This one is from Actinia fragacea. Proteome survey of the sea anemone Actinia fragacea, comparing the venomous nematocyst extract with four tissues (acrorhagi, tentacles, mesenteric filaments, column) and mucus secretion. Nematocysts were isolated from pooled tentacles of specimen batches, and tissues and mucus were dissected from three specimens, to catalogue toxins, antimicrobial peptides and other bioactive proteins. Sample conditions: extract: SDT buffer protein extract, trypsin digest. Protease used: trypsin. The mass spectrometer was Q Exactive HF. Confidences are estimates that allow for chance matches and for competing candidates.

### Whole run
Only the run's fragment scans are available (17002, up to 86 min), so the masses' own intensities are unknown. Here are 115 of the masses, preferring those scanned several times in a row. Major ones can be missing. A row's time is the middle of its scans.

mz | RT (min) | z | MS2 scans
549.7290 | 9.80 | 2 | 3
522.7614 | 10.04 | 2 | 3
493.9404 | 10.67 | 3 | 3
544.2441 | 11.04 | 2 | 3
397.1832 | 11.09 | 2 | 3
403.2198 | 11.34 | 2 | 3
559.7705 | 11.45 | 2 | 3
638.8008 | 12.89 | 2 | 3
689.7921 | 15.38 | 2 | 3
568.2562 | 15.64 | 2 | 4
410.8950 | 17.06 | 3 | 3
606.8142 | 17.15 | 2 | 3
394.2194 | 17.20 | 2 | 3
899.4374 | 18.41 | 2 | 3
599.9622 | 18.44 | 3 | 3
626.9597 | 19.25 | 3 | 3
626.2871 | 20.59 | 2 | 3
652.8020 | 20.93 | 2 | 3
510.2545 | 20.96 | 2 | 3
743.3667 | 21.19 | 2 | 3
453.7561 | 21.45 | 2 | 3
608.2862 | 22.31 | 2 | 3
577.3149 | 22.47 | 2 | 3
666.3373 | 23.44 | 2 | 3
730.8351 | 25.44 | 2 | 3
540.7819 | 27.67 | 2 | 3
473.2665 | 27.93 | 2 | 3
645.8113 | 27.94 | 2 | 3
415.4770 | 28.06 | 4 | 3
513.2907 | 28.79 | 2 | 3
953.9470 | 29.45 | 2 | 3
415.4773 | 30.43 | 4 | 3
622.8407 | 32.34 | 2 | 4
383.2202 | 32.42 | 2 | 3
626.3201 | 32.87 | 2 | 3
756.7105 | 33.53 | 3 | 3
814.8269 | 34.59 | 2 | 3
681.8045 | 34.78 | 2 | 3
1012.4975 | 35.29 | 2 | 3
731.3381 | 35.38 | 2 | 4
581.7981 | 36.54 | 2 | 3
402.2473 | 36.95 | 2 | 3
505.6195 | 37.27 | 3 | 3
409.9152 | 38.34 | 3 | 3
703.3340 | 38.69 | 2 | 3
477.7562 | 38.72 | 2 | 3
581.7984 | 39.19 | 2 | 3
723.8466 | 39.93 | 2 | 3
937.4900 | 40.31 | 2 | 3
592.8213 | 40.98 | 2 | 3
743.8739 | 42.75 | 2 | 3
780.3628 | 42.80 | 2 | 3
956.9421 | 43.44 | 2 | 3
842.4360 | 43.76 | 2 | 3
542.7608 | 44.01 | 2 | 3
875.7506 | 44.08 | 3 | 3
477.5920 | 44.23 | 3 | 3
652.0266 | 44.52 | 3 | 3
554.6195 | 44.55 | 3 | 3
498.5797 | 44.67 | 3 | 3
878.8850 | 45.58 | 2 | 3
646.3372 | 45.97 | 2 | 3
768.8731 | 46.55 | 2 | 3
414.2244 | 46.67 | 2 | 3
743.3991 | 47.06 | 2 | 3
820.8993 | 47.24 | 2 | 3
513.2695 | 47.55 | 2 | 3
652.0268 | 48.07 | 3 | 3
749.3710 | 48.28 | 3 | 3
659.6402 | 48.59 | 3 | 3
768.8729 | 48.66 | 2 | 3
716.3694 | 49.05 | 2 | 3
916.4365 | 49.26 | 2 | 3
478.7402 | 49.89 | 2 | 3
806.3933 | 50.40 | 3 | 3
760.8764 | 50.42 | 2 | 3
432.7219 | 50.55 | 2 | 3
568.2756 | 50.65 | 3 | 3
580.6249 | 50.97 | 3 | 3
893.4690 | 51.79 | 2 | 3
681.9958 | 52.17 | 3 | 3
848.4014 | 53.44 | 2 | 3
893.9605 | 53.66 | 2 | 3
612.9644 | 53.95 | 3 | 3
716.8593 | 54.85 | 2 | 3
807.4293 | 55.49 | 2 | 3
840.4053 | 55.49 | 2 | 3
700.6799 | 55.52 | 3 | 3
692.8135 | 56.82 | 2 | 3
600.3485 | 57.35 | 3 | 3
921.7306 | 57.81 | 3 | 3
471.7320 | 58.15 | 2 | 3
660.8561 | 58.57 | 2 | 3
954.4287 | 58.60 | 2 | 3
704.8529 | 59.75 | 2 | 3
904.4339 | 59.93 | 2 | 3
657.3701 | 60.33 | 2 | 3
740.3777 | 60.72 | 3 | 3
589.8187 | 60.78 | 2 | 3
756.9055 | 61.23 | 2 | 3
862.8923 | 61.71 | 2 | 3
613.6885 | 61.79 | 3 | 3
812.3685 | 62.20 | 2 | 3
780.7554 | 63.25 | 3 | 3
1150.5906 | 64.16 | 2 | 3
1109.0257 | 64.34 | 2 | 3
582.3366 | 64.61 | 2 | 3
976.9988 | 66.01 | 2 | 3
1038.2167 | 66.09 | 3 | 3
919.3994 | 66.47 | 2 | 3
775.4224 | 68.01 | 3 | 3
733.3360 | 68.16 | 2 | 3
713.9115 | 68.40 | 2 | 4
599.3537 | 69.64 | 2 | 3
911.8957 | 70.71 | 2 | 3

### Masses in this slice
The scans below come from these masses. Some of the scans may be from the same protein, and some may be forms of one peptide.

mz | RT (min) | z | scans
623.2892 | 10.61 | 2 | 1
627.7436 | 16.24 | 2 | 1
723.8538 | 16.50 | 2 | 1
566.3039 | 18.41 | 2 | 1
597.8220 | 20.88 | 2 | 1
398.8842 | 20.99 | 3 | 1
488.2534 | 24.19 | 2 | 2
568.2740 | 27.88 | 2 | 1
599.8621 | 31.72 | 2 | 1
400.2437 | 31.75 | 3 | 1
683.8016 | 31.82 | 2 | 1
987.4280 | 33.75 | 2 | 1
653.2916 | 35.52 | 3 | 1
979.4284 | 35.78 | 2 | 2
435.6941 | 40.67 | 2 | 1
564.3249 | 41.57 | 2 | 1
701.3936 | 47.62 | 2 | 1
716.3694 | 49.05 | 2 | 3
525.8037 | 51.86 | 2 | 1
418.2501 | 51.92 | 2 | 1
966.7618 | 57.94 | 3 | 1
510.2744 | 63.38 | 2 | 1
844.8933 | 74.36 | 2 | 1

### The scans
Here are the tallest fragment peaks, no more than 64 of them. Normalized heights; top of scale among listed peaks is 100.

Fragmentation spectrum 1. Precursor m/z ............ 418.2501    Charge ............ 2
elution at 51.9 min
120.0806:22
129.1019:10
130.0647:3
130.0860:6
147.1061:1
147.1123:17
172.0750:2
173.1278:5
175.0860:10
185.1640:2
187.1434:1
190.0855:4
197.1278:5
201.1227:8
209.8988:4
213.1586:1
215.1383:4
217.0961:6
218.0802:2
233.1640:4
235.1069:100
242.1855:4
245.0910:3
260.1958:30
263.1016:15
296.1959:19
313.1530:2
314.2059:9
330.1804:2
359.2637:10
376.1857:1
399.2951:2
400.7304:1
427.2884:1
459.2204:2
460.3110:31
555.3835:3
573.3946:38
Peak annotations: y1+ (147.1123) | y2+ (260.1958) | y3+ (359.2637) | y4+ (460.3110) | y5+ (573.3946) | b2+ (263.1016) | b3+ (376.1857) | y1-H2O+ (129.1019) | y1-NH3+ (130.0860) | y2-H2O+ (242.1855) | y5-H2O+ (555.3835) | b2-H2O+ (245.0910) | b4-H2O+ (459.2204) | a2+ (235.1069) | internal TV-CO (173.1278) | internal VL-CO (185.1640) | internal IT-CO (187.1434) | internal IT-H2O (197.1278) | internal TV (201.1227) | internal VL (213.1586) | internal IT (215.1383) | internal ITV-H2O (296.1959) | internal ITV (314.2059) | internal ITVL (427.2884) | immonium F (120.0806)
ID: DFITVLK
Assignment confidence: very high
From: Uncharacterized protein LOC116299336 (LOC116299336, A0A6P8I9C2, Actinia tenebrosa)

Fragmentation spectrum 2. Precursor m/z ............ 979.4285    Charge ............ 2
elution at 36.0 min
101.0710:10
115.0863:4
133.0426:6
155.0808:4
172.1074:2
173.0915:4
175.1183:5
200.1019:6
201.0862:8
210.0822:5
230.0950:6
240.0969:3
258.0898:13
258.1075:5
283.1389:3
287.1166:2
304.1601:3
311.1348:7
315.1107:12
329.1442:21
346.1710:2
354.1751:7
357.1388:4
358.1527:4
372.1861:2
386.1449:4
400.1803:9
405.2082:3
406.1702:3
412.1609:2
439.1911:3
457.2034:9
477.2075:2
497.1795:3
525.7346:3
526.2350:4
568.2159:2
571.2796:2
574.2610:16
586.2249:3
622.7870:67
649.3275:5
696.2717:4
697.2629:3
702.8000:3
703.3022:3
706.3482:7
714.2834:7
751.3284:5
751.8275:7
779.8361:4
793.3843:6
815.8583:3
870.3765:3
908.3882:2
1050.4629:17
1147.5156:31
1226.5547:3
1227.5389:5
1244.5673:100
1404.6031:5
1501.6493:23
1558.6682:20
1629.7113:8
Peak annotations: y1+ (175.1183) | y2+ (304.1601) | y3+ (405.2082) | y5+ (649.3275) | y6+ (706.3482) | y7+ (793.3843) | y9+ (1050.4629) | y9++ (525.7346) | y10+ (1147.5156) | y10++ (574.2610) | y11+ (1244.5673) | y11++ (622.7870) | y12+ (1404.6031) | y12++ (702.8000) | y13+ (1501.6493) | y13++ (751.3284) | y14+ (1558.6682) | y14++ (779.8361) | y15+ (1629.7113) | b2+ (201.0862) | b3+ (329.1442) | b4+ (400.1803) | b5+ (457.2034) | b7+ (714.2834) | b9+ (908.3882) | y11-H2O+ (1226.5547) | y11-NH3+ (1227.5389) | y16-H2O++ (870.3765) | b3-H2O+ (311.1348) | b5-H2O+ (439.1911) | b7-H2O+ (696.2717) | b7-NH3+ (697.2629) | a2+ (173.0915) | a4+ (372.1861) | internal GP (155.0808) | internal QA-CO (172.1074) | internal QA (200.1019) | internal PC[Carbamidomethyl]-CO (230.0950) | internal EQ-H2O (240.0969) | internal PC[Carbamidomethyl] (258.0898) | internal EQ (258.1075) | internal GPC[Carbamidomethyl] (315.1107) | internal QAGP (354.1751) | internal AGPC[Carbamidomethyl] (386.1449) | internal GPC[Carbamidomethyl]P (412.1609) | immonium Q (101.0710) | immonium C(cam) (133.0426) | y9++ isotope (526.2350) | y12++ isotope (703.3022) | y13++ isotope (751.8275)
ID: AEQAGPC[Carbamidomethyl]PPPC[Carbamidomethyl]SGPFTER
Assignment confidence: very high
From: WAS/WASL-interacting protein family member 3-like isoform X1 (LOC116293477, A0A6P8HNZ8, Actinia tenebrosa)

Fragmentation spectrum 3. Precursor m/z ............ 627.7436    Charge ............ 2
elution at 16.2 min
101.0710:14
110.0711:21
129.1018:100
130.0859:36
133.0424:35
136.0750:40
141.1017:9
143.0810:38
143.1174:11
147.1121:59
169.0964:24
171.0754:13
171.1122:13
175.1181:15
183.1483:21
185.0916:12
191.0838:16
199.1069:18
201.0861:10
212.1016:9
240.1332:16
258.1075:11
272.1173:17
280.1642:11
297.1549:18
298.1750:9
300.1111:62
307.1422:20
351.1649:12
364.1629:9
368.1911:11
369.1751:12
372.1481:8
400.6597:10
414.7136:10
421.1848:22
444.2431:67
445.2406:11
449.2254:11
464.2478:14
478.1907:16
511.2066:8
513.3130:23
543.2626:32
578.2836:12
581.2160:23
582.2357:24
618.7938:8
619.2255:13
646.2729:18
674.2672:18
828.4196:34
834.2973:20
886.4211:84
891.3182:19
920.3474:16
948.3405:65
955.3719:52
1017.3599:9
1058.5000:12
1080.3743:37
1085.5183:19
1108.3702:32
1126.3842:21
Peak annotations: y1+ (147.1121) | y2+ (307.1422) | y3+ (364.1629) | y4+ (421.1848) | y5+ (581.2160) | y8+ (955.3719) | y8++ (478.1907) | b2+ (300.1111) | b4+ (511.2066) | b5+ (674.2672) | b6+ (834.2973) | b7+ (891.3182) | b8+ (948.3405) | b9+ (1108.3702) | y1-H2O+ (129.1018) | y1-NH3+ (130.0859) | a2+ (272.1173) | a5+ (646.2729) | a8+ (920.3474) | a9+ (1080.3743) | p-NH3++ (619.2255) | immonium C(cam) (133.0424) | immonium Y (136.0750)
ID: C[Pyro-carbamidomethyl]RPNYC[Carbamidomethyl]GGC[Carbamidomethyl]K
Assignment confidence: moderate
From: Uncharacterized protein LOC116299336 (LOC116299336, A0A6P8I9C2, Actinia tenebrosa), if the peptide is right

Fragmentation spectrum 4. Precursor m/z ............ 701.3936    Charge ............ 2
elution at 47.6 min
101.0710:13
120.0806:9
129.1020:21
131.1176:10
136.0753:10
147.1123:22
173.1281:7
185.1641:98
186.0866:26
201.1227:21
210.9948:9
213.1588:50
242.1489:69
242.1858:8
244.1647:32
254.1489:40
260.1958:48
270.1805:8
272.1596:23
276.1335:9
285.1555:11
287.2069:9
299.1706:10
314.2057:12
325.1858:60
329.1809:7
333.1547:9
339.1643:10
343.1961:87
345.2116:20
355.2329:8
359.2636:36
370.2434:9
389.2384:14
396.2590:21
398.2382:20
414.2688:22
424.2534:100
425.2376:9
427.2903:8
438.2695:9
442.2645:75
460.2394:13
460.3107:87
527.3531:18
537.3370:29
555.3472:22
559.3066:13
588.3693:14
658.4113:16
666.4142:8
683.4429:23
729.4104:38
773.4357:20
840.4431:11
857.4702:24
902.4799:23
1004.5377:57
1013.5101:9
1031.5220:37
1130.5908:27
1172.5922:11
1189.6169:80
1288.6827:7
Peak annotations: y1+ (147.1123) | y2+ (244.1647) | y3+ (345.2116) | y4+ (460.2394) | y5+ (559.3066) | y7+ (729.4104) | y8+ (857.4702) | y9+ (1004.5377) | y11+ (1189.6169) | y12+ (1288.6827) | b2+ (213.1588) | b3+ (270.1805) | b4+ (398.2382) | y1-H2O+ (129.1020) | y8-NH3+ (840.4431) | y11-NH3+ (1172.5922) | a2+ (185.1641) | a3+ (242.1858) | a4+ (370.2434) | internal VGQ (285.1555) | internal QGL (299.1706) | internal GQF (333.1547) | immonium Q (101.0710) | immonium F (120.0806)
ID: IVGQFQGLVDTPK
Assignment confidence: very high
From: Thioredoxin, mitochondrial-like (LOC116295391, A0A6P8HUS7, Actinia tenebrosa)

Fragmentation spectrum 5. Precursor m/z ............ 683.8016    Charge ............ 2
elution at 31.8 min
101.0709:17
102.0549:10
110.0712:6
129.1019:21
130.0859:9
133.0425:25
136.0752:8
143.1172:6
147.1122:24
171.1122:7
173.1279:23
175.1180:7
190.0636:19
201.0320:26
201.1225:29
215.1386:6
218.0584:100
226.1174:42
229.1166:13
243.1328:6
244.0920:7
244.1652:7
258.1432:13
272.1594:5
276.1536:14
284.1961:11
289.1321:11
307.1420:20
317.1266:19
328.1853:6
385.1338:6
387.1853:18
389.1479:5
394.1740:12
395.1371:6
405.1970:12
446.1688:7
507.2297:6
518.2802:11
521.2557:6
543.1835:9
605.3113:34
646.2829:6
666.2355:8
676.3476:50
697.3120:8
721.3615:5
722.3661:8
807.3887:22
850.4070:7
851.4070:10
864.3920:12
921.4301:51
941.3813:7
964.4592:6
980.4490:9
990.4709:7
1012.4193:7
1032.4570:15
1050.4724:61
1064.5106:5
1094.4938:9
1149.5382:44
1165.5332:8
Peak annotations: y1+ (147.1122) | y2+ (276.1536) | y3+ (405.1970) | y4+ (518.2802) | y5+ (605.3113) | y6+ (676.3476) | y7+ (807.3887) | y8+ (921.4301) | y9+ (1050.4724) | y10+ (1149.5382) | b2+ (218.0584) | b3+ (317.1266) | b4+ (446.1688) | y1-H2O+ (129.1019) | y1-NH3+ (130.0859) | y2-H2O+ (258.1432) | y3-H2O+ (387.1853) | y9-H2O+ (1032.4570) | y11-H2O++ (646.2829) | b5-NH3+ (543.1835) | a2+ (190.0636) | a3+ (289.1321) | internal SL-CO (173.1279) | internal SL (201.1225) | internal LE-CO (215.1386) | internal VE (229.1166) | internal LE (243.1328) | internal EN (244.0920) | internal ASL (272.1594) | internal C[Carbamidomethyl]VE (389.1479) | immonium E (102.0549) | immonium C(cam) (133.0425)
ID: GC[Carbamidomethyl]VENMASLEEK
Assignment confidence: very high
From: Tropomyosin-1-like (LOC116306804, A0A6P8J419, Actinia tenebrosa)

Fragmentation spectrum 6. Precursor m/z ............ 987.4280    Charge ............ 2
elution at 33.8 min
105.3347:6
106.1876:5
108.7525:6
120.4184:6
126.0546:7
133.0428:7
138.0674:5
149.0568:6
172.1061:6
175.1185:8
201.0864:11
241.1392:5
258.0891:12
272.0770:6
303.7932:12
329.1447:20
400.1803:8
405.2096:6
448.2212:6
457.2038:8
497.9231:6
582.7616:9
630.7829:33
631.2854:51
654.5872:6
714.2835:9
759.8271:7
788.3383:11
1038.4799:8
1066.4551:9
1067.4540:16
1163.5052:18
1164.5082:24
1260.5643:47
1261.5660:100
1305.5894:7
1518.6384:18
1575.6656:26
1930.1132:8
Peak annotations: y1+ (175.1185) | y3+ (405.2096) | y9+ (1066.4551) | y10+ (1163.5052) | y11+ (1260.5643) | y11++ (630.7829) | b2+ (201.0864) | b3+ (329.1447) | b4+ (400.1803) | b5+ (457.2038) | b7+ (714.2835) | immonium C(cam) (133.0428) | y11++ isotope (631.2854) | y10+ isotope (1164.5082)
ID: AEQAGPC[Carbamidomethyl]PPP[Oxidation]C[Carbamidomethyl]SGPFTER
Assignment confidence: very low
Also possible: AEQAGPC[Carbamidomethyl]PPPC[Carbamidomethyl]SGP[Oxidation]FTER (very low)
Same sequence; the site is what is uncertain.
From: WAS/WASL-interacting protein family member 3-like isoform X1 (LOC116293477, A0A6P8HNZ8, Actinia tenebrosa), if the peptide is right

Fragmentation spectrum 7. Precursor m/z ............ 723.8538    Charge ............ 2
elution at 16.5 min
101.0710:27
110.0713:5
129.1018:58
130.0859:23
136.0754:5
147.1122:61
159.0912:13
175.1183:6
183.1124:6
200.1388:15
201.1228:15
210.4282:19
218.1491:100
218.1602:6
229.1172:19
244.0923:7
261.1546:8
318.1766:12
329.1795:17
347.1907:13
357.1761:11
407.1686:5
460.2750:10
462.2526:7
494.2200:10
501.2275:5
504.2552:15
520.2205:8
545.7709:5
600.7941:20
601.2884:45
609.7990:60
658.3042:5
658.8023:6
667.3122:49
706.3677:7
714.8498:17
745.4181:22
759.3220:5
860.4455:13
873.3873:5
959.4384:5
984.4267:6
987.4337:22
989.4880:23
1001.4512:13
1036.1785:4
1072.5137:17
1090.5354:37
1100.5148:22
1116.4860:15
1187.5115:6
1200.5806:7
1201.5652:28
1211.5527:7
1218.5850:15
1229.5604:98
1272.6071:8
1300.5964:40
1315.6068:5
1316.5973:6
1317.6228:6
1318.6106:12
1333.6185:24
Peak annotations: y1+ (147.1122) | y2+ (218.1491) | y3+ (347.1907) | y4+ (460.2750) | y6+ (745.4181) | y7+ (860.4455) | y8+ (989.4880) | y9+ (1090.5354) | y9++ (545.7709) | y10+ (1218.5850) | y10++ (609.7990) | y11+ (1333.6185) | y11++ (667.3122) | b2+ (229.1172) | b3+ (357.1761) | b8+ (987.4337) | b8++ (494.2200) | b9+ (1100.5148) | b10+ (1229.5604) | b11+ (1300.5964) | y1-H2O+ (129.1018) | y1-NH3+ (130.0859) | y2-H2O+ (200.1388) | y9-H2O+ (1072.5137) | y10-H2O+ (1200.5806) | y10-NH3+ (1201.5652) | y10-H2O++ (600.7941) | y10-NH3++ (601.2884) | y11-H2O+ (1315.6068) | y11-NH3+ (1316.5973) | y11-H2O++ (658.3042) | y11-NH3++ (658.8023) | b10-H2O+ (1211.5527) | a2+ (201.1228) | a3+ (329.1795) | a8+ (959.4384) | a11+ (1272.6071) | p-H2O++ (714.8498) | internal DQ (244.0923) | immonium Q (101.0710)
ID: IDQTEDRELEAK
Assignment confidence: high
From: Tropomyosin-1-like (LOC116306804, A0A6P8J419, Actinia tenebrosa)

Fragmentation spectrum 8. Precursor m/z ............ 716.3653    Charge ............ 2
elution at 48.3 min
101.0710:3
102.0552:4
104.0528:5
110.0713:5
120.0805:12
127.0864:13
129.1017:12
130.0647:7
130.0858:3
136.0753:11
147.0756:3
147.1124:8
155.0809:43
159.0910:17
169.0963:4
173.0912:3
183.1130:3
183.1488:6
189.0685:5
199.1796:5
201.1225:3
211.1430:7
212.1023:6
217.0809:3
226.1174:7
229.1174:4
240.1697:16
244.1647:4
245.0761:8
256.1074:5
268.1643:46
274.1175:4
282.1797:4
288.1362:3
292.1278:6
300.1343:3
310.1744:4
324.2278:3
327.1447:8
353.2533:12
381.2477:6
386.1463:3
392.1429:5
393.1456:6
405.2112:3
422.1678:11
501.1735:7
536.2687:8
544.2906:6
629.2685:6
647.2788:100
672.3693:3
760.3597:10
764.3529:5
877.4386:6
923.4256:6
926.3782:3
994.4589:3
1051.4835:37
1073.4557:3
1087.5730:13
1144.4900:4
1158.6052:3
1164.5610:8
Peak annotations: no assignments
ID: unassigned

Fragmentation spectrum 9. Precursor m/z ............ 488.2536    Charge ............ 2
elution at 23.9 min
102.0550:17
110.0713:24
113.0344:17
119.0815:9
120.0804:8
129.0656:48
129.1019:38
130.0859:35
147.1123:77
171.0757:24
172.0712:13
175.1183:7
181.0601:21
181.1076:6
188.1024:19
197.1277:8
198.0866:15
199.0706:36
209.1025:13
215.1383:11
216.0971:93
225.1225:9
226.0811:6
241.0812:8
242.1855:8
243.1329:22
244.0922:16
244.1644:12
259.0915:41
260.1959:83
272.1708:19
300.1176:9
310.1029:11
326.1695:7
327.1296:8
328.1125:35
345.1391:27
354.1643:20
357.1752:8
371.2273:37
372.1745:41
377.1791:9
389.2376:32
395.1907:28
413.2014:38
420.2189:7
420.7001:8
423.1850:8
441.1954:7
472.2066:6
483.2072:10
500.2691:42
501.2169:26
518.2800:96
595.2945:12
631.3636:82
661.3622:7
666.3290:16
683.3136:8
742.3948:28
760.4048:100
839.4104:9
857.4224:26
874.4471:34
Peak annotations: y1+ (147.1123) | y2+ (260.1959) | y3+ (389.2376) | y4+ (518.2800) | y5+ (631.3636) | y6+ (760.4048) | y7+ (874.4471) | b2+ (216.0971) | b3+ (345.1391) | y1-H2O+ (129.1019) | y1-NH3+ (130.0859) | y2-H2O+ (242.1855) | y3-H2O+ (371.2273) | y4-H2O+ (500.2691) | y6-H2O+ (742.3948) | y7-NH3+ (857.4224) | b2-H2O+ (198.0866) | b2-NH3+ (199.0706) | b3-H2O+ (327.1296) | b3-NH3+ (328.1125) | b4-NH3+ (441.1954) | a2+ (188.1024) | internal EL-CO (215.1383) | internal EL-H2O (225.1225) | internal NE-H2O (226.0811) | internal EE-H2O (241.0812) | internal EL (243.1329) | internal NE (244.0922) | internal EE (259.0915) | internal ELE-H2O (354.1643) | internal NEL (357.1752) | internal ELE (372.1745) | internal ELEE (501.2169) | immonium E (102.0550)
ID: TNELEEIK
Assignment confidence: very high
From: Tropomyosin-1-like (LOC116306804, A0A6P8J419, Actinia tenebrosa)

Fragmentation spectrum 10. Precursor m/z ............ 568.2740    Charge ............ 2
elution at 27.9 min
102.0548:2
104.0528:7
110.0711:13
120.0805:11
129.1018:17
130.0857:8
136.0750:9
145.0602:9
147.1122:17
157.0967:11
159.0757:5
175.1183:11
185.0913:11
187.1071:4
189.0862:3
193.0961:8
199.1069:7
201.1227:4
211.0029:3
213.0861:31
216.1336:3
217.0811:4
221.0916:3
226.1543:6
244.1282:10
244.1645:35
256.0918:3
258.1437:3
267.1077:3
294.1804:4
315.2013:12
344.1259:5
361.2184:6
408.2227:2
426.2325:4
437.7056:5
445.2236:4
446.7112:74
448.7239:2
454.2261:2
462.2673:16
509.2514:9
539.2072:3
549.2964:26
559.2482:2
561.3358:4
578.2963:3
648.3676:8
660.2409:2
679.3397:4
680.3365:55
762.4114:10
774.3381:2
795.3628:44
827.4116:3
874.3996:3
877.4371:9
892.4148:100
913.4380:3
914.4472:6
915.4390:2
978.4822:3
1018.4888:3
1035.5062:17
Peak annotations: y1+ (175.1183) | y3+ (361.2184) | y4+ (462.2673) | y5+ (549.2964) | y6+ (680.3365) | y7+ (795.3628) | y8+ (892.4148) | y8++ (446.7112) | b2+ (145.0602) | b3+ (244.1282) | y8-H2O+ (874.3996) | y8-H2O++ (437.7056) | a3+ (216.1336) | internal GV-CO (129.1018) | internal GV (157.0967) | internal PD-CO (185.0913) | internal SV (187.1071) | internal ST (189.0862) | internal PD (213.0861) | internal PDM (344.1259) | immonium M (104.0528)
ID: SGVPDMSTSVR
Assignment confidence: very high
From: Uncharacterized protein LOC116299336 (LOC116299336, A0A6P8I9C2, Actinia tenebrosa)

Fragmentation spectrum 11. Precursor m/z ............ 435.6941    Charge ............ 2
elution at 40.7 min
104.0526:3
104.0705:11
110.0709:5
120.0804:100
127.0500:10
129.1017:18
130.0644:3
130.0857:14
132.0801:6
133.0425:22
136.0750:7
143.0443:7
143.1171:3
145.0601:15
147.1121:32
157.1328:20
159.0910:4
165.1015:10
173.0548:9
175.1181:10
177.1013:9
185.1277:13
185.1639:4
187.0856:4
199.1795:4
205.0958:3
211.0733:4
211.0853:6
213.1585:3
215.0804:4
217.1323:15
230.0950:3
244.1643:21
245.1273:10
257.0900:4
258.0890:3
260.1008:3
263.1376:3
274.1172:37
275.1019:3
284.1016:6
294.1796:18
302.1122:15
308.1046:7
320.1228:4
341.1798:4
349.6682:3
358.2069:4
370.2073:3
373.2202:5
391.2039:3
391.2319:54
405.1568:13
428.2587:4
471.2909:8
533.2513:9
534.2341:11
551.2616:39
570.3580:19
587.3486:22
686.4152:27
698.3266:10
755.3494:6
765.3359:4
Peak annotations: y1+ (147.1121) | y2+ (294.1796) | y3+ (391.2319) | y4+ (551.2616) | y5+ (698.3266) | y5++ (349.6682) | y6+ (755.3494) | b2+ (173.0548) | b3+ (320.1228) | y1-H2O+ (129.1017) | y1-NH3+ (130.0857) | y3-H2O+ (373.2202) | y4-H2O+ (533.2513) | y4-NH3+ (534.2341) | b3-H2O+ (302.1122) | a2+ (145.0601) | internal GF-CO (177.1013) | internal GF (205.0958) | internal PF-CO (217.1323) | internal C[Carbamidomethyl]P-CO (230.0950) | internal PF (245.1273) | internal C[Carbamidomethyl]P (258.0890) | internal FC[Carbamidomethyl] (308.1046) | internal FC[Carbamidomethyl]P (405.1568) | immonium F (120.0804) | immonium C(cam) (133.0425)
ID: DGFC[Carbamidomethyl]PFK
Assignment confidence: very high
From: Uncharacterized protein LOC116299336 (LOC116299336, A0A6P8I9C2, Actinia tenebrosa)

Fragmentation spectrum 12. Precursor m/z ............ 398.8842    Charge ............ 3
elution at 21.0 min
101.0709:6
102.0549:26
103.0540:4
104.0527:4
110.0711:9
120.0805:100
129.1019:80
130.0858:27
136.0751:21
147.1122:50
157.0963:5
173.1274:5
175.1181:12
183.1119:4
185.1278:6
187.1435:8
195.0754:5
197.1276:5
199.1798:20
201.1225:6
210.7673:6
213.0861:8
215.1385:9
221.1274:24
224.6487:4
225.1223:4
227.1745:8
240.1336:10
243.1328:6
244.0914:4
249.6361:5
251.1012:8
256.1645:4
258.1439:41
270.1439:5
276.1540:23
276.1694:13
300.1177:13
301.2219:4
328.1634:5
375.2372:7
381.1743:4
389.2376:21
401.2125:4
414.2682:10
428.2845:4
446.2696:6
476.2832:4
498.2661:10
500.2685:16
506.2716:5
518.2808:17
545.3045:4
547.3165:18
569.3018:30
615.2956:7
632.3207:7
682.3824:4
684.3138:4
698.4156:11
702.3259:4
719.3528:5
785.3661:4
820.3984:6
Peak annotations: y1+ (147.1122) | y2+ (276.1540) | y3+ (389.2376) | y4+ (518.2808) | y5+ (632.3207) | y6+ (719.3528) | y7+ (820.3984) | b2+ (276.1694) | b3+ (375.2372) | b4+ (476.2832) | y1-H2O+ (129.1019) | y1-NH3+ (130.0858) | y2-H2O+ (258.1439) | y4-H2O+ (500.2685) | y5-NH3+ (615.2956) | y6-NH3+ (702.3259) | b5-H2O+ (545.3045) | internal VT-CO (173.1274) | internal VT-H2O (183.1119) | internal VT (201.1225) | internal EL-CO (215.1385) | internal EL-H2O (225.1223) | internal EL (243.1328) | internal NE (244.0914) | immonium E (102.0549) | immonium F (120.0805)
ID: FKVTSNELEK
Assignment confidence: very high
From: Tropomyosin-1-like (LOC116306804, A0A6P8J419, Actinia tenebrosa)

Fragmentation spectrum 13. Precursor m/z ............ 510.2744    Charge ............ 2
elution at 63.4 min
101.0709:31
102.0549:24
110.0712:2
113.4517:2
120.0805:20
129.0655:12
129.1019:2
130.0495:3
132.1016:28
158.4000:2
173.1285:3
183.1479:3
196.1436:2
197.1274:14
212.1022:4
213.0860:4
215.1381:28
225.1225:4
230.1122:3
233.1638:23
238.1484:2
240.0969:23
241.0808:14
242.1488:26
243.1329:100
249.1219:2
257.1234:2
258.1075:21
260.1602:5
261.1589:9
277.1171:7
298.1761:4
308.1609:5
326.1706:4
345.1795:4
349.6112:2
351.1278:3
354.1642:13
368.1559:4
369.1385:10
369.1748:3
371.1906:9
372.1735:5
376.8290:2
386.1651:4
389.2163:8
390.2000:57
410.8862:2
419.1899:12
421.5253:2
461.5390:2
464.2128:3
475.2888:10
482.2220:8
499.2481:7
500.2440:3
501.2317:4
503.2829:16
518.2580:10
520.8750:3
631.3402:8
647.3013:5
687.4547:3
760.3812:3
Peak annotations: y1+ (132.1016) | y2+ (260.1602) | b2+ (243.1329) | b3+ (390.2000) | b4+ (503.2829) | b5+ (631.3402) | b6+ (760.3812) | y2-H2O+ (242.1488) | y3-H2O+ (371.1906) | y3-NH3+ (372.1735) | y4-H2O+ (499.2481) | b2-H2O+ (225.1225) | a2+ (215.1381) | a4+ (475.2888) | internal QE-CO (230.1122) | internal FI-CO (233.1638) | internal QE-H2O (240.0969) | internal EF-CO (249.1219) | internal QE (258.1075) | internal FI (261.1589) | internal EF (277.1171) | internal QEQ-H2O (368.1559) | internal QEQ (386.1651) | internal FIQ (389.2163) | internal EFIQ (518.2580) | immonium Q (101.0709) | immonium E (102.0549) | immonium F (120.0805)
ID: IEFIQEQL
Assignment confidence: very high
From: Tropomyosin-1-like (LOC116306804, A0A6P8J419, Actinia tenebrosa)

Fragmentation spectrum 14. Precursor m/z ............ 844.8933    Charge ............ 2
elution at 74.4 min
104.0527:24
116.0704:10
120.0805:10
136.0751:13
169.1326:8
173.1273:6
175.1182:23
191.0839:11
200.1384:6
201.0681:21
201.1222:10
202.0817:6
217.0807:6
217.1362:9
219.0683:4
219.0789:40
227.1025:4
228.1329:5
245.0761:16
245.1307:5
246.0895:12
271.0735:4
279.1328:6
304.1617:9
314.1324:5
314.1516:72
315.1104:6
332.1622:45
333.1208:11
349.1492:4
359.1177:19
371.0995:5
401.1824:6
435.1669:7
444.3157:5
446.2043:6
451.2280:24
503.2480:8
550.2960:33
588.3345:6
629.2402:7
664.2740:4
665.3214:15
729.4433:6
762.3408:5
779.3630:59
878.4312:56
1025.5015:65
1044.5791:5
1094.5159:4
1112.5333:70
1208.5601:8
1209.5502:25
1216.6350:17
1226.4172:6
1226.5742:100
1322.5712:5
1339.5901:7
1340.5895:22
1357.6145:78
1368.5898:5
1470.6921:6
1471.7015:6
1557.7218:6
Peak annotations: no assignments
ID: unknown

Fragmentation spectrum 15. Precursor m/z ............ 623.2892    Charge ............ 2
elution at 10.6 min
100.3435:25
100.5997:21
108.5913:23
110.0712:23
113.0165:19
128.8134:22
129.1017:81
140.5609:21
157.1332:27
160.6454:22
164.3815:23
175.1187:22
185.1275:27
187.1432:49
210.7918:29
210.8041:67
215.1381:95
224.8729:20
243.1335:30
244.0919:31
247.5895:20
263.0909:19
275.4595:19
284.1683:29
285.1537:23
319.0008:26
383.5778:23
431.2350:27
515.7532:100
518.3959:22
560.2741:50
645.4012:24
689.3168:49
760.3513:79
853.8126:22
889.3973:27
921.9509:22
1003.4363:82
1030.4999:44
Peak annotations: y1+ (175.1187) | y3+ (431.2350) | y4+ (560.2741) | y5+ (689.3168) | y6+ (760.3513) | y7+ (889.3973) | y8+ (1003.4363) | b2+ (243.1335) | a2+ (215.1381)
ID: LENEAEEQQR
Assignment confidence: very high
From: High mobility group protein 20A-like isoform X1 (LOC116308220, A0A6P8J391, Actinia tenebrosa)

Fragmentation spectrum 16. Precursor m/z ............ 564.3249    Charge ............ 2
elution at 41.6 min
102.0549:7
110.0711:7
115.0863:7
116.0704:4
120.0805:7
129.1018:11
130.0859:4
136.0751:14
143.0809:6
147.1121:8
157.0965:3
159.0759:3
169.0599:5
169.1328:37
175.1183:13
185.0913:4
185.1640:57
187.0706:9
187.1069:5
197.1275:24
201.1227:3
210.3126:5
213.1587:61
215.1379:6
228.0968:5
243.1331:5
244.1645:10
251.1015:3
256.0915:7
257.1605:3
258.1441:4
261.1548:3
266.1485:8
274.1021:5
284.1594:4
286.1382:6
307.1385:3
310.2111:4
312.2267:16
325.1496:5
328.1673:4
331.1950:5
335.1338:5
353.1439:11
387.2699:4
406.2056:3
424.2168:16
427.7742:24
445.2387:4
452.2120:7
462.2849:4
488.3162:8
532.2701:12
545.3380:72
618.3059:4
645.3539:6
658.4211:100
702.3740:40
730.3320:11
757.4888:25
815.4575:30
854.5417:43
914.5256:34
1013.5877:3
Peak annotations: y1+ (175.1183) | y3+ (387.2699) | y4+ (488.3162) | y5+ (545.3380) | y6+ (658.4211) | y7+ (757.4888) | y8+ (854.5417) | y8++ (427.7742) | b2+ (187.0706) | b3+ (274.1021) | y2-NH3+ (257.1605) | y9-H2O++ (462.2849) | b2-H2O+ (169.0599) | b3-H2O+ (256.0915) | b4-H2O+ (353.1439) | b5-H2O+ (452.2120) | a1+ (102.0549) | a2+ (159.0759) | internal SPV-H2O (266.1485) | internal SPV (284.1594) | internal PVL (310.2111)
ID: EGSPVLGTIVR
Assignment confidence: very high
From: Uncharacterized protein LOC116299336 (LOC116299336, A0A6P8I9C2, Actinia tenebrosa)

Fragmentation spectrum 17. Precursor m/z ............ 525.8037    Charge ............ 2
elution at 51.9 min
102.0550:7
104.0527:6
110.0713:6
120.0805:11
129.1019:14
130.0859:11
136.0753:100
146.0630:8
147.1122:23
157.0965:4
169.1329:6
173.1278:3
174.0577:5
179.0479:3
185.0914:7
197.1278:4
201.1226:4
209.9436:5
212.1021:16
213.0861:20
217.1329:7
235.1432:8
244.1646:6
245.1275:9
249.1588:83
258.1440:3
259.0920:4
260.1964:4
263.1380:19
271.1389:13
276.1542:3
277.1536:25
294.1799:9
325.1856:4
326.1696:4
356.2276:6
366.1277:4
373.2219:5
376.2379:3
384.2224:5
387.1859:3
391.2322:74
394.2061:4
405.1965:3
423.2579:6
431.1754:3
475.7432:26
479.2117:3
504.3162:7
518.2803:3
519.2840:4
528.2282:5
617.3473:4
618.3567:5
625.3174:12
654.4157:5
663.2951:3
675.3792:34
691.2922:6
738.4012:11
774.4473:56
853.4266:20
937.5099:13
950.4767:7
Peak annotations: y1+ (147.1122) | y2+ (294.1799) | y3+ (391.2322) | y4+ (504.3162) | y5+ (618.3567) | y6+ (675.3792) | y7+ (774.4473) | y8+ (937.5099) | b2+ (277.1536) | y1-H2O+ (129.1019) | y1-NH3+ (130.0859) | y3-H2O+ (373.2219) | a2+ (249.1588) | internal VG (157.0965) | internal PF-CO (217.1329) | internal YV-CO (235.1432) | internal PF (245.1275) | internal YV (263.1380) | internal VGN (271.1389) | internal NLP (325.1856) | internal VGNL (384.2224) | immonium F (120.0805) | immonium Y (136.0753)
ID: LYVGNLPFK
Assignment confidence: very high
From: Glycine-rich RNA-binding protein 10-like (LOC116299048, A0A6P8I6E6, Actinia tenebrosa)
Probably co-isolated: VPDISDYIK (2+, m/z 525.28): b2+ (197.1278) | y2+ (260.1964) | y3+ (423.2579) | y5+ (625.3174) | y6+ (738.4012) | y7+ (853.4266) | y8+ (950.4767)

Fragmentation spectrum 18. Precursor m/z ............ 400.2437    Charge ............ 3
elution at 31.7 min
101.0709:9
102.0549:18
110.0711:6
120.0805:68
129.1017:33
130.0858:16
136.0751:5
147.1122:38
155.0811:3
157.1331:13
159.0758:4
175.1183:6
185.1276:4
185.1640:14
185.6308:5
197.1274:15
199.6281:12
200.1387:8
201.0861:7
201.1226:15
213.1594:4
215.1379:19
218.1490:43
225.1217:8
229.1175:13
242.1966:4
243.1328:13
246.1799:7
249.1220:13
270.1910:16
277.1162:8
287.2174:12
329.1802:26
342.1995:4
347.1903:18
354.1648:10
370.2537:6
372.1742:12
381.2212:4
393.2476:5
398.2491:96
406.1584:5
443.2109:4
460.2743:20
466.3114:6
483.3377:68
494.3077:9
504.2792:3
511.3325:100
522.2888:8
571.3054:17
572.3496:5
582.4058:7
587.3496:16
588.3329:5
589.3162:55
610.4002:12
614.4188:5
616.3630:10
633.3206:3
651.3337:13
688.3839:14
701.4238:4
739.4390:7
Peak annotations: y1+ (147.1122) | y2+ (218.1490) | y3+ (347.1903) | y4+ (460.2743) | y5+ (589.3162) | y6+ (688.3839) | b2+ (270.1910) | b3+ (398.2491) | b3++ (199.6281) | b4+ (511.3325) | b5+ (610.4002) | b6+ (739.4390) | y1-H2O+ (129.1017) | y1-NH3+ (130.0858) | y2-H2O+ (200.1387) | y2-NH3+ (201.1226) | y3-H2O+ (329.1802) | y5-H2O+ (571.3054) | b3-NH3+ (381.2212) | b4-NH3+ (494.3077) | a2+ (242.1966) | a3+ (370.2537) | a4+ (483.3377) | a5+ (582.4058) | internal LV-CO (185.1640) | internal EA (201.0861) | internal LV (213.1594) | internal EI-CO (215.1379) | internal EI-H2O (225.1217) | internal VE (229.1175) | internal EI (243.1328) | internal LVE (342.1995) | internal EIE-H2O (354.1648) | internal EIE (372.1742) | internal EIEA (443.2109) | immonium Q (101.0709) | immonium E (102.0549)
ID: RIQLVEIEAK
Assignment confidence: very high
From: Tropomyosin-1-like (LOC116306804, A0A6P8J419, Actinia tenebrosa)

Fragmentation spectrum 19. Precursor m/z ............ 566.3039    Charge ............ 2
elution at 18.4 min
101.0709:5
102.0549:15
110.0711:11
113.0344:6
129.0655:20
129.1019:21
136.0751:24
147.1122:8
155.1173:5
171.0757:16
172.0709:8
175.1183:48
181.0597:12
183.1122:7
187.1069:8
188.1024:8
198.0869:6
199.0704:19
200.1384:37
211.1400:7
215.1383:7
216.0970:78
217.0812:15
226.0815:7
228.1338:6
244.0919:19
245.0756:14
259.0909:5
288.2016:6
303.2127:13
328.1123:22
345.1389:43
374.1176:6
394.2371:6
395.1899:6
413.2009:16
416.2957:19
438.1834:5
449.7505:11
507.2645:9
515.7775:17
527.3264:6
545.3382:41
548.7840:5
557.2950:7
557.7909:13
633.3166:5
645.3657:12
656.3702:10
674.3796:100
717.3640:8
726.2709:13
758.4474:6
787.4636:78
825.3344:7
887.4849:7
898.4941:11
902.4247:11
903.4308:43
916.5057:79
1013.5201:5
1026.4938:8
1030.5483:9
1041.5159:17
Compared with scan 9, the neutral mass is about 156.10 Da heavier. Recurring here: scan 9's b2+ and b3+. Moved by the same mass: that scan's y1+ to 303.2127 (y2+ here), y2+ to 416.2957 (y3+ here), y3+ to 545.3382 (y4+ here), y4+ to 674.3796 (y5+ here), y5+ to 787.4636 (y6+ here).
Peak annotations: y1+ (175.1183) | y2+ (303.2127) | y3+ (416.2957) | y4+ (545.3382) | y5+ (674.3796) | y6+ (787.4636) | y6++ (394.2371) | y7+ (916.5057) | y8+ (1030.5483) | y8++ (515.7775) | b2+ (216.0970) | b3+ (345.1389) | y4-H2O+ (527.3264) | y5-H2O+ (656.3702) | y7-H2O+ (898.4941) | y7-H2O++ (449.7505) | y8-NH3+ (1013.5201) | y8-NH3++ (507.2645) | b2-H2O+ (198.0869) | b2-NH3+ (199.0704) | b3-NH3+ (328.1123) | a2+ (188.1024) | p-H2O++ (557.2950) | p-NH3++ (557.7909) | internal NE-H2O (226.0815) | internal NE (244.0919) | internal EE (259.0909) | immonium E (102.0549)
ID: TNELEEIKR
Assignment confidence: very high
From: Tropomyosin-1-like (LOC116306804, A0A6P8J419, Actinia tenebrosa)

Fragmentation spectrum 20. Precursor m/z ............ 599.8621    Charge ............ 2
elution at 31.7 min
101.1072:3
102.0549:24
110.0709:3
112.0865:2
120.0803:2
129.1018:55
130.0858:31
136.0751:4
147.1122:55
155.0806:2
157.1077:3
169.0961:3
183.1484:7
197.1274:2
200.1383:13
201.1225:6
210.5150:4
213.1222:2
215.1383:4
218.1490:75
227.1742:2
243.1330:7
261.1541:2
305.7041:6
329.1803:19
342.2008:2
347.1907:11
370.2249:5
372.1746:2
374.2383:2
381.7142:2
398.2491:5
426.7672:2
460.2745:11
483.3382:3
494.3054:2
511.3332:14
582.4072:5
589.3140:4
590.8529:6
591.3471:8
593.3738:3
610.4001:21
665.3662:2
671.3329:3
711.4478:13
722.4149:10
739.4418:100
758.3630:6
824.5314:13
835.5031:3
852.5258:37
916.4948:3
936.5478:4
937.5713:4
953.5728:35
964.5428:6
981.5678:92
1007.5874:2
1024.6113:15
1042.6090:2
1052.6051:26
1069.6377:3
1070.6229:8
Same neutral mass as scan 18, at another charge and at about the same time. The peaks in common include that scan's b4+, b5+, b6+, y1+, y2+, y3+, y4+ and y5+.
Peak annotations: y1+ (147.1122) | y2+ (218.1490) | y3+ (347.1907) | y4+ (460.2745) | y5+ (589.3140) | y9+ (1042.6090) | b3+ (398.2491) | b4+ (511.3332) | b5+ (610.4001) | b5++ (305.7041) | b6+ (739.4418) | b6++ (370.2249) | b7+ (852.5258) | b7++ (426.7672) | b8+ (981.5678) | b9+ (1052.6051) | y1-H2O+ (129.1018) | y1-NH3+ (130.0858) | y2-H2O+ (200.1383) | y2-NH3+ (201.1225) | y3-H2O+ (329.1803) | b4-NH3+ (494.3054) | b5-NH3+ (593.3738) | b6-NH3+ (722.4149) | b7-NH3+ (835.5031) | b8-NH3+ (964.5428) | a4+ (483.3382) | a5+ (582.4072) | a6+ (711.4478) | a7+ (824.5314) | a8+ (953.5728) | a9+ (1024.6113) | p-H2O++ (590.8529) | p-NH3++ (591.3471) | internal EI-CO (215.1383) | internal EI (243.1330) | internal LVE (342.2008) | internal EIE (372.1746) | immonium K (101.1072) | immonium E (102.0549) | immonium R-NH3 (112.0865)
ID: RIQLVEIEAK
Assignment confidence: very high
From: Tropomyosin-1-like (LOC116306804, A0A6P8J419, Actinia tenebrosa)

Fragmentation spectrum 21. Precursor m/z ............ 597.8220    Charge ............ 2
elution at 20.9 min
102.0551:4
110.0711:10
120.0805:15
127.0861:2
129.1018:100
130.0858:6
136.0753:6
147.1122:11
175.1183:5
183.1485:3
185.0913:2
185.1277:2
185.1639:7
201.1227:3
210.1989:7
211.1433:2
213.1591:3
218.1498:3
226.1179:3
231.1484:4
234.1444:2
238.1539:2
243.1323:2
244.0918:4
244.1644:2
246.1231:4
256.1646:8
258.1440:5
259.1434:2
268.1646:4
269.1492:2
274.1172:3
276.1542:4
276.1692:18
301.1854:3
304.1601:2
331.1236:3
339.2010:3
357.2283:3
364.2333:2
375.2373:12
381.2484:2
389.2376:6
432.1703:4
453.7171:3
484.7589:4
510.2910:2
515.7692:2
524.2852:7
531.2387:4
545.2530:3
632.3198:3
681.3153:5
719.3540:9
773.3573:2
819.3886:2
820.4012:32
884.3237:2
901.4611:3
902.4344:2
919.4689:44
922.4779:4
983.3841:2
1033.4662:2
The same neutral mass as scan 12, at another charge and at about the same time. Shared peaks include scan 12's b2+, b3+, y1+, y2+, y3+, y5+, y6+ and y7+.
Peak annotations: y1+ (147.1122) | y2+ (276.1542) | y3+ (389.2376) | y5+ (632.3198) | y6+ (719.3540) | y7+ (820.4012) | y8+ (919.4689) | y9++ (524.2852) | b2+ (276.1692) | b3+ (375.2373) | y1-H2O+ (129.1018) | y1-NH3+ (130.0858) | y2-H2O+ (258.1440) | y8-NH3+ (902.4344) | b2-NH3+ (259.1434) | b3-H2O+ (357.2283) | internal VT (201.1227) | internal EL (243.1323) | internal NE (244.0918) | internal SNE (331.1236) | internal TSNE (432.1703) | immonium E (102.0551) | immonium F (120.0805)
ID: FKVTSNELEK
Assignment confidence: very high
From: Tropomyosin-1-like (LOC116306804, A0A6P8J419, Actinia tenebrosa)

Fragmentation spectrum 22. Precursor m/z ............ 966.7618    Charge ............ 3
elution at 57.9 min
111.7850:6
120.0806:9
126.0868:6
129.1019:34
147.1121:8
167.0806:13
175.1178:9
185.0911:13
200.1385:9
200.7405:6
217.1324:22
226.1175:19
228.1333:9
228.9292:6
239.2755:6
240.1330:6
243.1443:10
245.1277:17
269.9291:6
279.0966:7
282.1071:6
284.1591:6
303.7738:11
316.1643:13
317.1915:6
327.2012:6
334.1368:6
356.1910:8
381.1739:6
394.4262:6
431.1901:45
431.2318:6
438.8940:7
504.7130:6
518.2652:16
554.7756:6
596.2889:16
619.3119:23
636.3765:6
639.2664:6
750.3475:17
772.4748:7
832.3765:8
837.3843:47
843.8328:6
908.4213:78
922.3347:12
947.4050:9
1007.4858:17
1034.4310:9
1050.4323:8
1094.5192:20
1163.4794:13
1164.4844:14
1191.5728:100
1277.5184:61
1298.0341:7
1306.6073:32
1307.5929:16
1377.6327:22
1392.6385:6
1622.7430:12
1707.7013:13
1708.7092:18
Peak annotations: y1+ (175.1178) | y3+ (317.1915) | y4+ (431.2318) | y5+ (518.2652) | y6+ (619.3119) | y7+ (750.3475) | y8+ (837.3843) | y9+ (908.4213) | y10+ (1007.4858) | y11+ (1094.5192) | y12+ (1191.5728) | y12++ (596.2889) | y13+ (1306.6073) | y14+ (1377.6327) | b3+ (356.1910) | b7+ (832.3765) | b8+ (947.4050) | b9+ (1034.4310) | b10+ (1163.4794) | b11+ (1277.5184) | b11++ (639.2664) | b15+ (1707.7013) | internal PS-H2O (167.0806) | internal PS (185.0911) | internal PF-CO (217.1324) | internal NK (243.1443) | internal PF (245.1277) | internal PSV (284.1591) | internal PFA (316.1643) | internal FAD (334.1368) | internal PFAD (431.1901) | immonium F (120.0806) | b10+ isotope (1164.4844) | b15+ isotope (1708.7092)
ID: [Acetyl]-ANKPYTDDSENPFADPSVASMTSNAAR
Assignment confidence: high
From: Secretory carrier-associated membrane protein (LOC116299979, A0A6P8IDT1, Actinia tenebrosa)

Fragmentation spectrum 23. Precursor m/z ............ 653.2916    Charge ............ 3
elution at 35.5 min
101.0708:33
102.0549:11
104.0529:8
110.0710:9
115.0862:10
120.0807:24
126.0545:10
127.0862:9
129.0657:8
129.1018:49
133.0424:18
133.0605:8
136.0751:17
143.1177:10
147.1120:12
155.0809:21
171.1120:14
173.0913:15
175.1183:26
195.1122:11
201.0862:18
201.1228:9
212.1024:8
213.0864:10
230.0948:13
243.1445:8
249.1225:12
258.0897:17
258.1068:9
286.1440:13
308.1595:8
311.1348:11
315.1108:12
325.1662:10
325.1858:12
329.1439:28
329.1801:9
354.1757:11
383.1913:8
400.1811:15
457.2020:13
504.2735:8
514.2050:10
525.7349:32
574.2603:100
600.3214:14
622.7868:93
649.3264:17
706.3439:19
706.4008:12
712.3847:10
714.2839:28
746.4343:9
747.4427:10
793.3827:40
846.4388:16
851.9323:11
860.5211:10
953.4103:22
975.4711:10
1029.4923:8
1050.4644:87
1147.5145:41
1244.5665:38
Same neutral mass as scan 2, at another charge. Recurring here: scan 2's y6+, y7+, y9+, y9++, y10+, y10++, y11+ and y11++.
Peak annotations: y1+ (175.1183) | y5+ (649.3264) | y5++ (325.1662) | y6+ (706.3439) | y7+ (793.3827) | y8+ (953.4103) | y9+ (1050.4644) | y9++ (525.7349) | y10+ (1147.5145) | y10++ (574.2603) | y11+ (1244.5665) | y11++ (622.7868) | b2+ (201.0862) | b3+ (329.1439) | b4+ (400.1811) | b5+ (457.2020) | b7+ (714.2839) | b3-H2O+ (311.1348) | a2+ (173.0913) | internal GP-CO (127.0862) | internal AG (129.0657) | internal GP (155.0809) | internal PP (195.1122) | internal PC[Carbamidomethyl]-CO (230.0948) | internal FT (249.1225) | internal PC[Carbamidomethyl] (258.0897) | internal EQ (258.1068) | internal GPC[Carbamidomethyl] (315.1108) | internal QAGP (354.1757) | immonium Q (101.0708) | immonium E (102.0549) | immonium F (120.0807) | immonium C(cam) (133.0424)
ID: AEQAGPC[Carbamidomethyl]PPPC[Carbamidomethyl]SGPFTER
Assignment confidence: very high
From: WAS/WASL-interacting protein family member 3-like isoform X1 (LOC116293477, A0A6P8HNZ8, Actinia tenebrosa)

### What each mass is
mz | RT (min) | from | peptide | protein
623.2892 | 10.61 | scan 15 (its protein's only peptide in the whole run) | LENEAEEQQR | High mobility group protein 20A-like isoform X1 (A0A6P8J391) (rests on one peptide)
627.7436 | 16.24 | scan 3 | C[Pyro-carbamidomethyl]RPNYC[Carbamidomethyl]GGC[Carbamidomethyl]K (uncertain) | Uncharacterized protein LOC116299336 (A0A6P8I9C2), if the peptide is right
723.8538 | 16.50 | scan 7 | IDQTEDRELEAK | Tropomyosin-1-like (A0A6P8J419)
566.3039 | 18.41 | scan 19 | TNELEEIKR | Tropomyosin-1-like (A0A6P8J419)
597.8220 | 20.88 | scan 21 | FKVTSNELEK | Tropomyosin-1-like (A0A6P8J419)
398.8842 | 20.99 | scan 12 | FKVTSNELEK | Tropomyosin-1-like (A0A6P8J419)
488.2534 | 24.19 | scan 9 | TNELEEIK | Tropomyosin-1-like (A0A6P8J419)
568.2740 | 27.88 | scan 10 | SGVPDMSTSVR | Uncharacterized protein LOC116299336 (A0A6P8I9C2)
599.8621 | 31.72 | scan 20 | RIQLVEIEAK | Tropomyosin-1-like (A0A6P8J419)
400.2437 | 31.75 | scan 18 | RIQLVEIEAK | Tropomyosin-1-like (A0A6P8J419)
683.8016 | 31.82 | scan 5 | GC[Carbamidomethyl]VENMASLEEK | Tropomyosin-1-like (A0A6P8J419)
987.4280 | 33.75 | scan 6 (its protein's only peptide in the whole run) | AEQAGPC[Carbamidomethyl]PPP[Oxidation]C[Carbamidomethyl]SGPFTER (only a guess) | WAS/WASL-interacting protein family member 3-like isoform X1 (A0A6P8HNZ8), if the peptide is right (rests on one peptide)
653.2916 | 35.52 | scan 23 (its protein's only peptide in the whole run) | AEQAGPC[Carbamidomethyl]PPPC[Carbamidomethyl]SGPFTER | WAS/WASL-interacting protein family member 3-like isoform X1 (A0A6P8HNZ8) (rests on one peptide)
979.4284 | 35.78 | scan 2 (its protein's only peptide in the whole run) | AEQAGPC[Carbamidomethyl]PPPC[Carbamidomethyl]SGPFTER | WAS/WASL-interacting protein family member 3-like isoform X1 (A0A6P8HNZ8) (rests on one peptide)
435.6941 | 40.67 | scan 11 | DGFC[Carbamidomethyl]PFK | Uncharacterized protein LOC116299336 (A0A6P8I9C2)
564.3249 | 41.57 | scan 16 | EGSPVLGTIVR | Uncharacterized protein LOC116299336 (A0A6P8I9C2)
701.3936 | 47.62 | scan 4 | IVGQFQGLVDTPK | Thioredoxin, mitochondrial-like (A0A6P8HUS7)
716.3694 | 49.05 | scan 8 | no label | -
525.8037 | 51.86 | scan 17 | LYVGNLPFK | Glycine-rich RNA-binding protein 10-like (A0A6P8I6E6)
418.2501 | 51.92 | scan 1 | DFITVLK | Uncharacterized protein LOC116299336 (A0A6P8I9C2)
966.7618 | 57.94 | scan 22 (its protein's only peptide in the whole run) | [Acetyl]-ANKPYTDDSENPFADPSVASMTSNAAR | Secretory carrier-associated membrane protein (A0A6P8IDT1) (rests on one peptide)
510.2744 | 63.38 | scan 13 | IEFIQEQL | Tropomyosin-1-like (A0A6P8J419)
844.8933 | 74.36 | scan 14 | no label | -

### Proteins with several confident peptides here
- Scans 1, 10, 11 and 16: 4 peptides of Uncharacterized protein LOC116299336 (LOC116299336, A0A6P8I9C2, Actinia tenebrosa). These scans cover residues 175-185, 367-377, 521-527 and 1163-1169 of its 1321 residues. Scan 3 may belong here too.
- Scans 5, 7, 9, 12, 13, 18, 19, 20 and 21: 7 peptides of Tropomyosin-1-like (LOC116306804, A0A6P8J419, Actinia tenebrosa). These scans cover residues 21-32, 55-64, 74-82, 133-142, 163-174 and 189-196 of its 252 residues.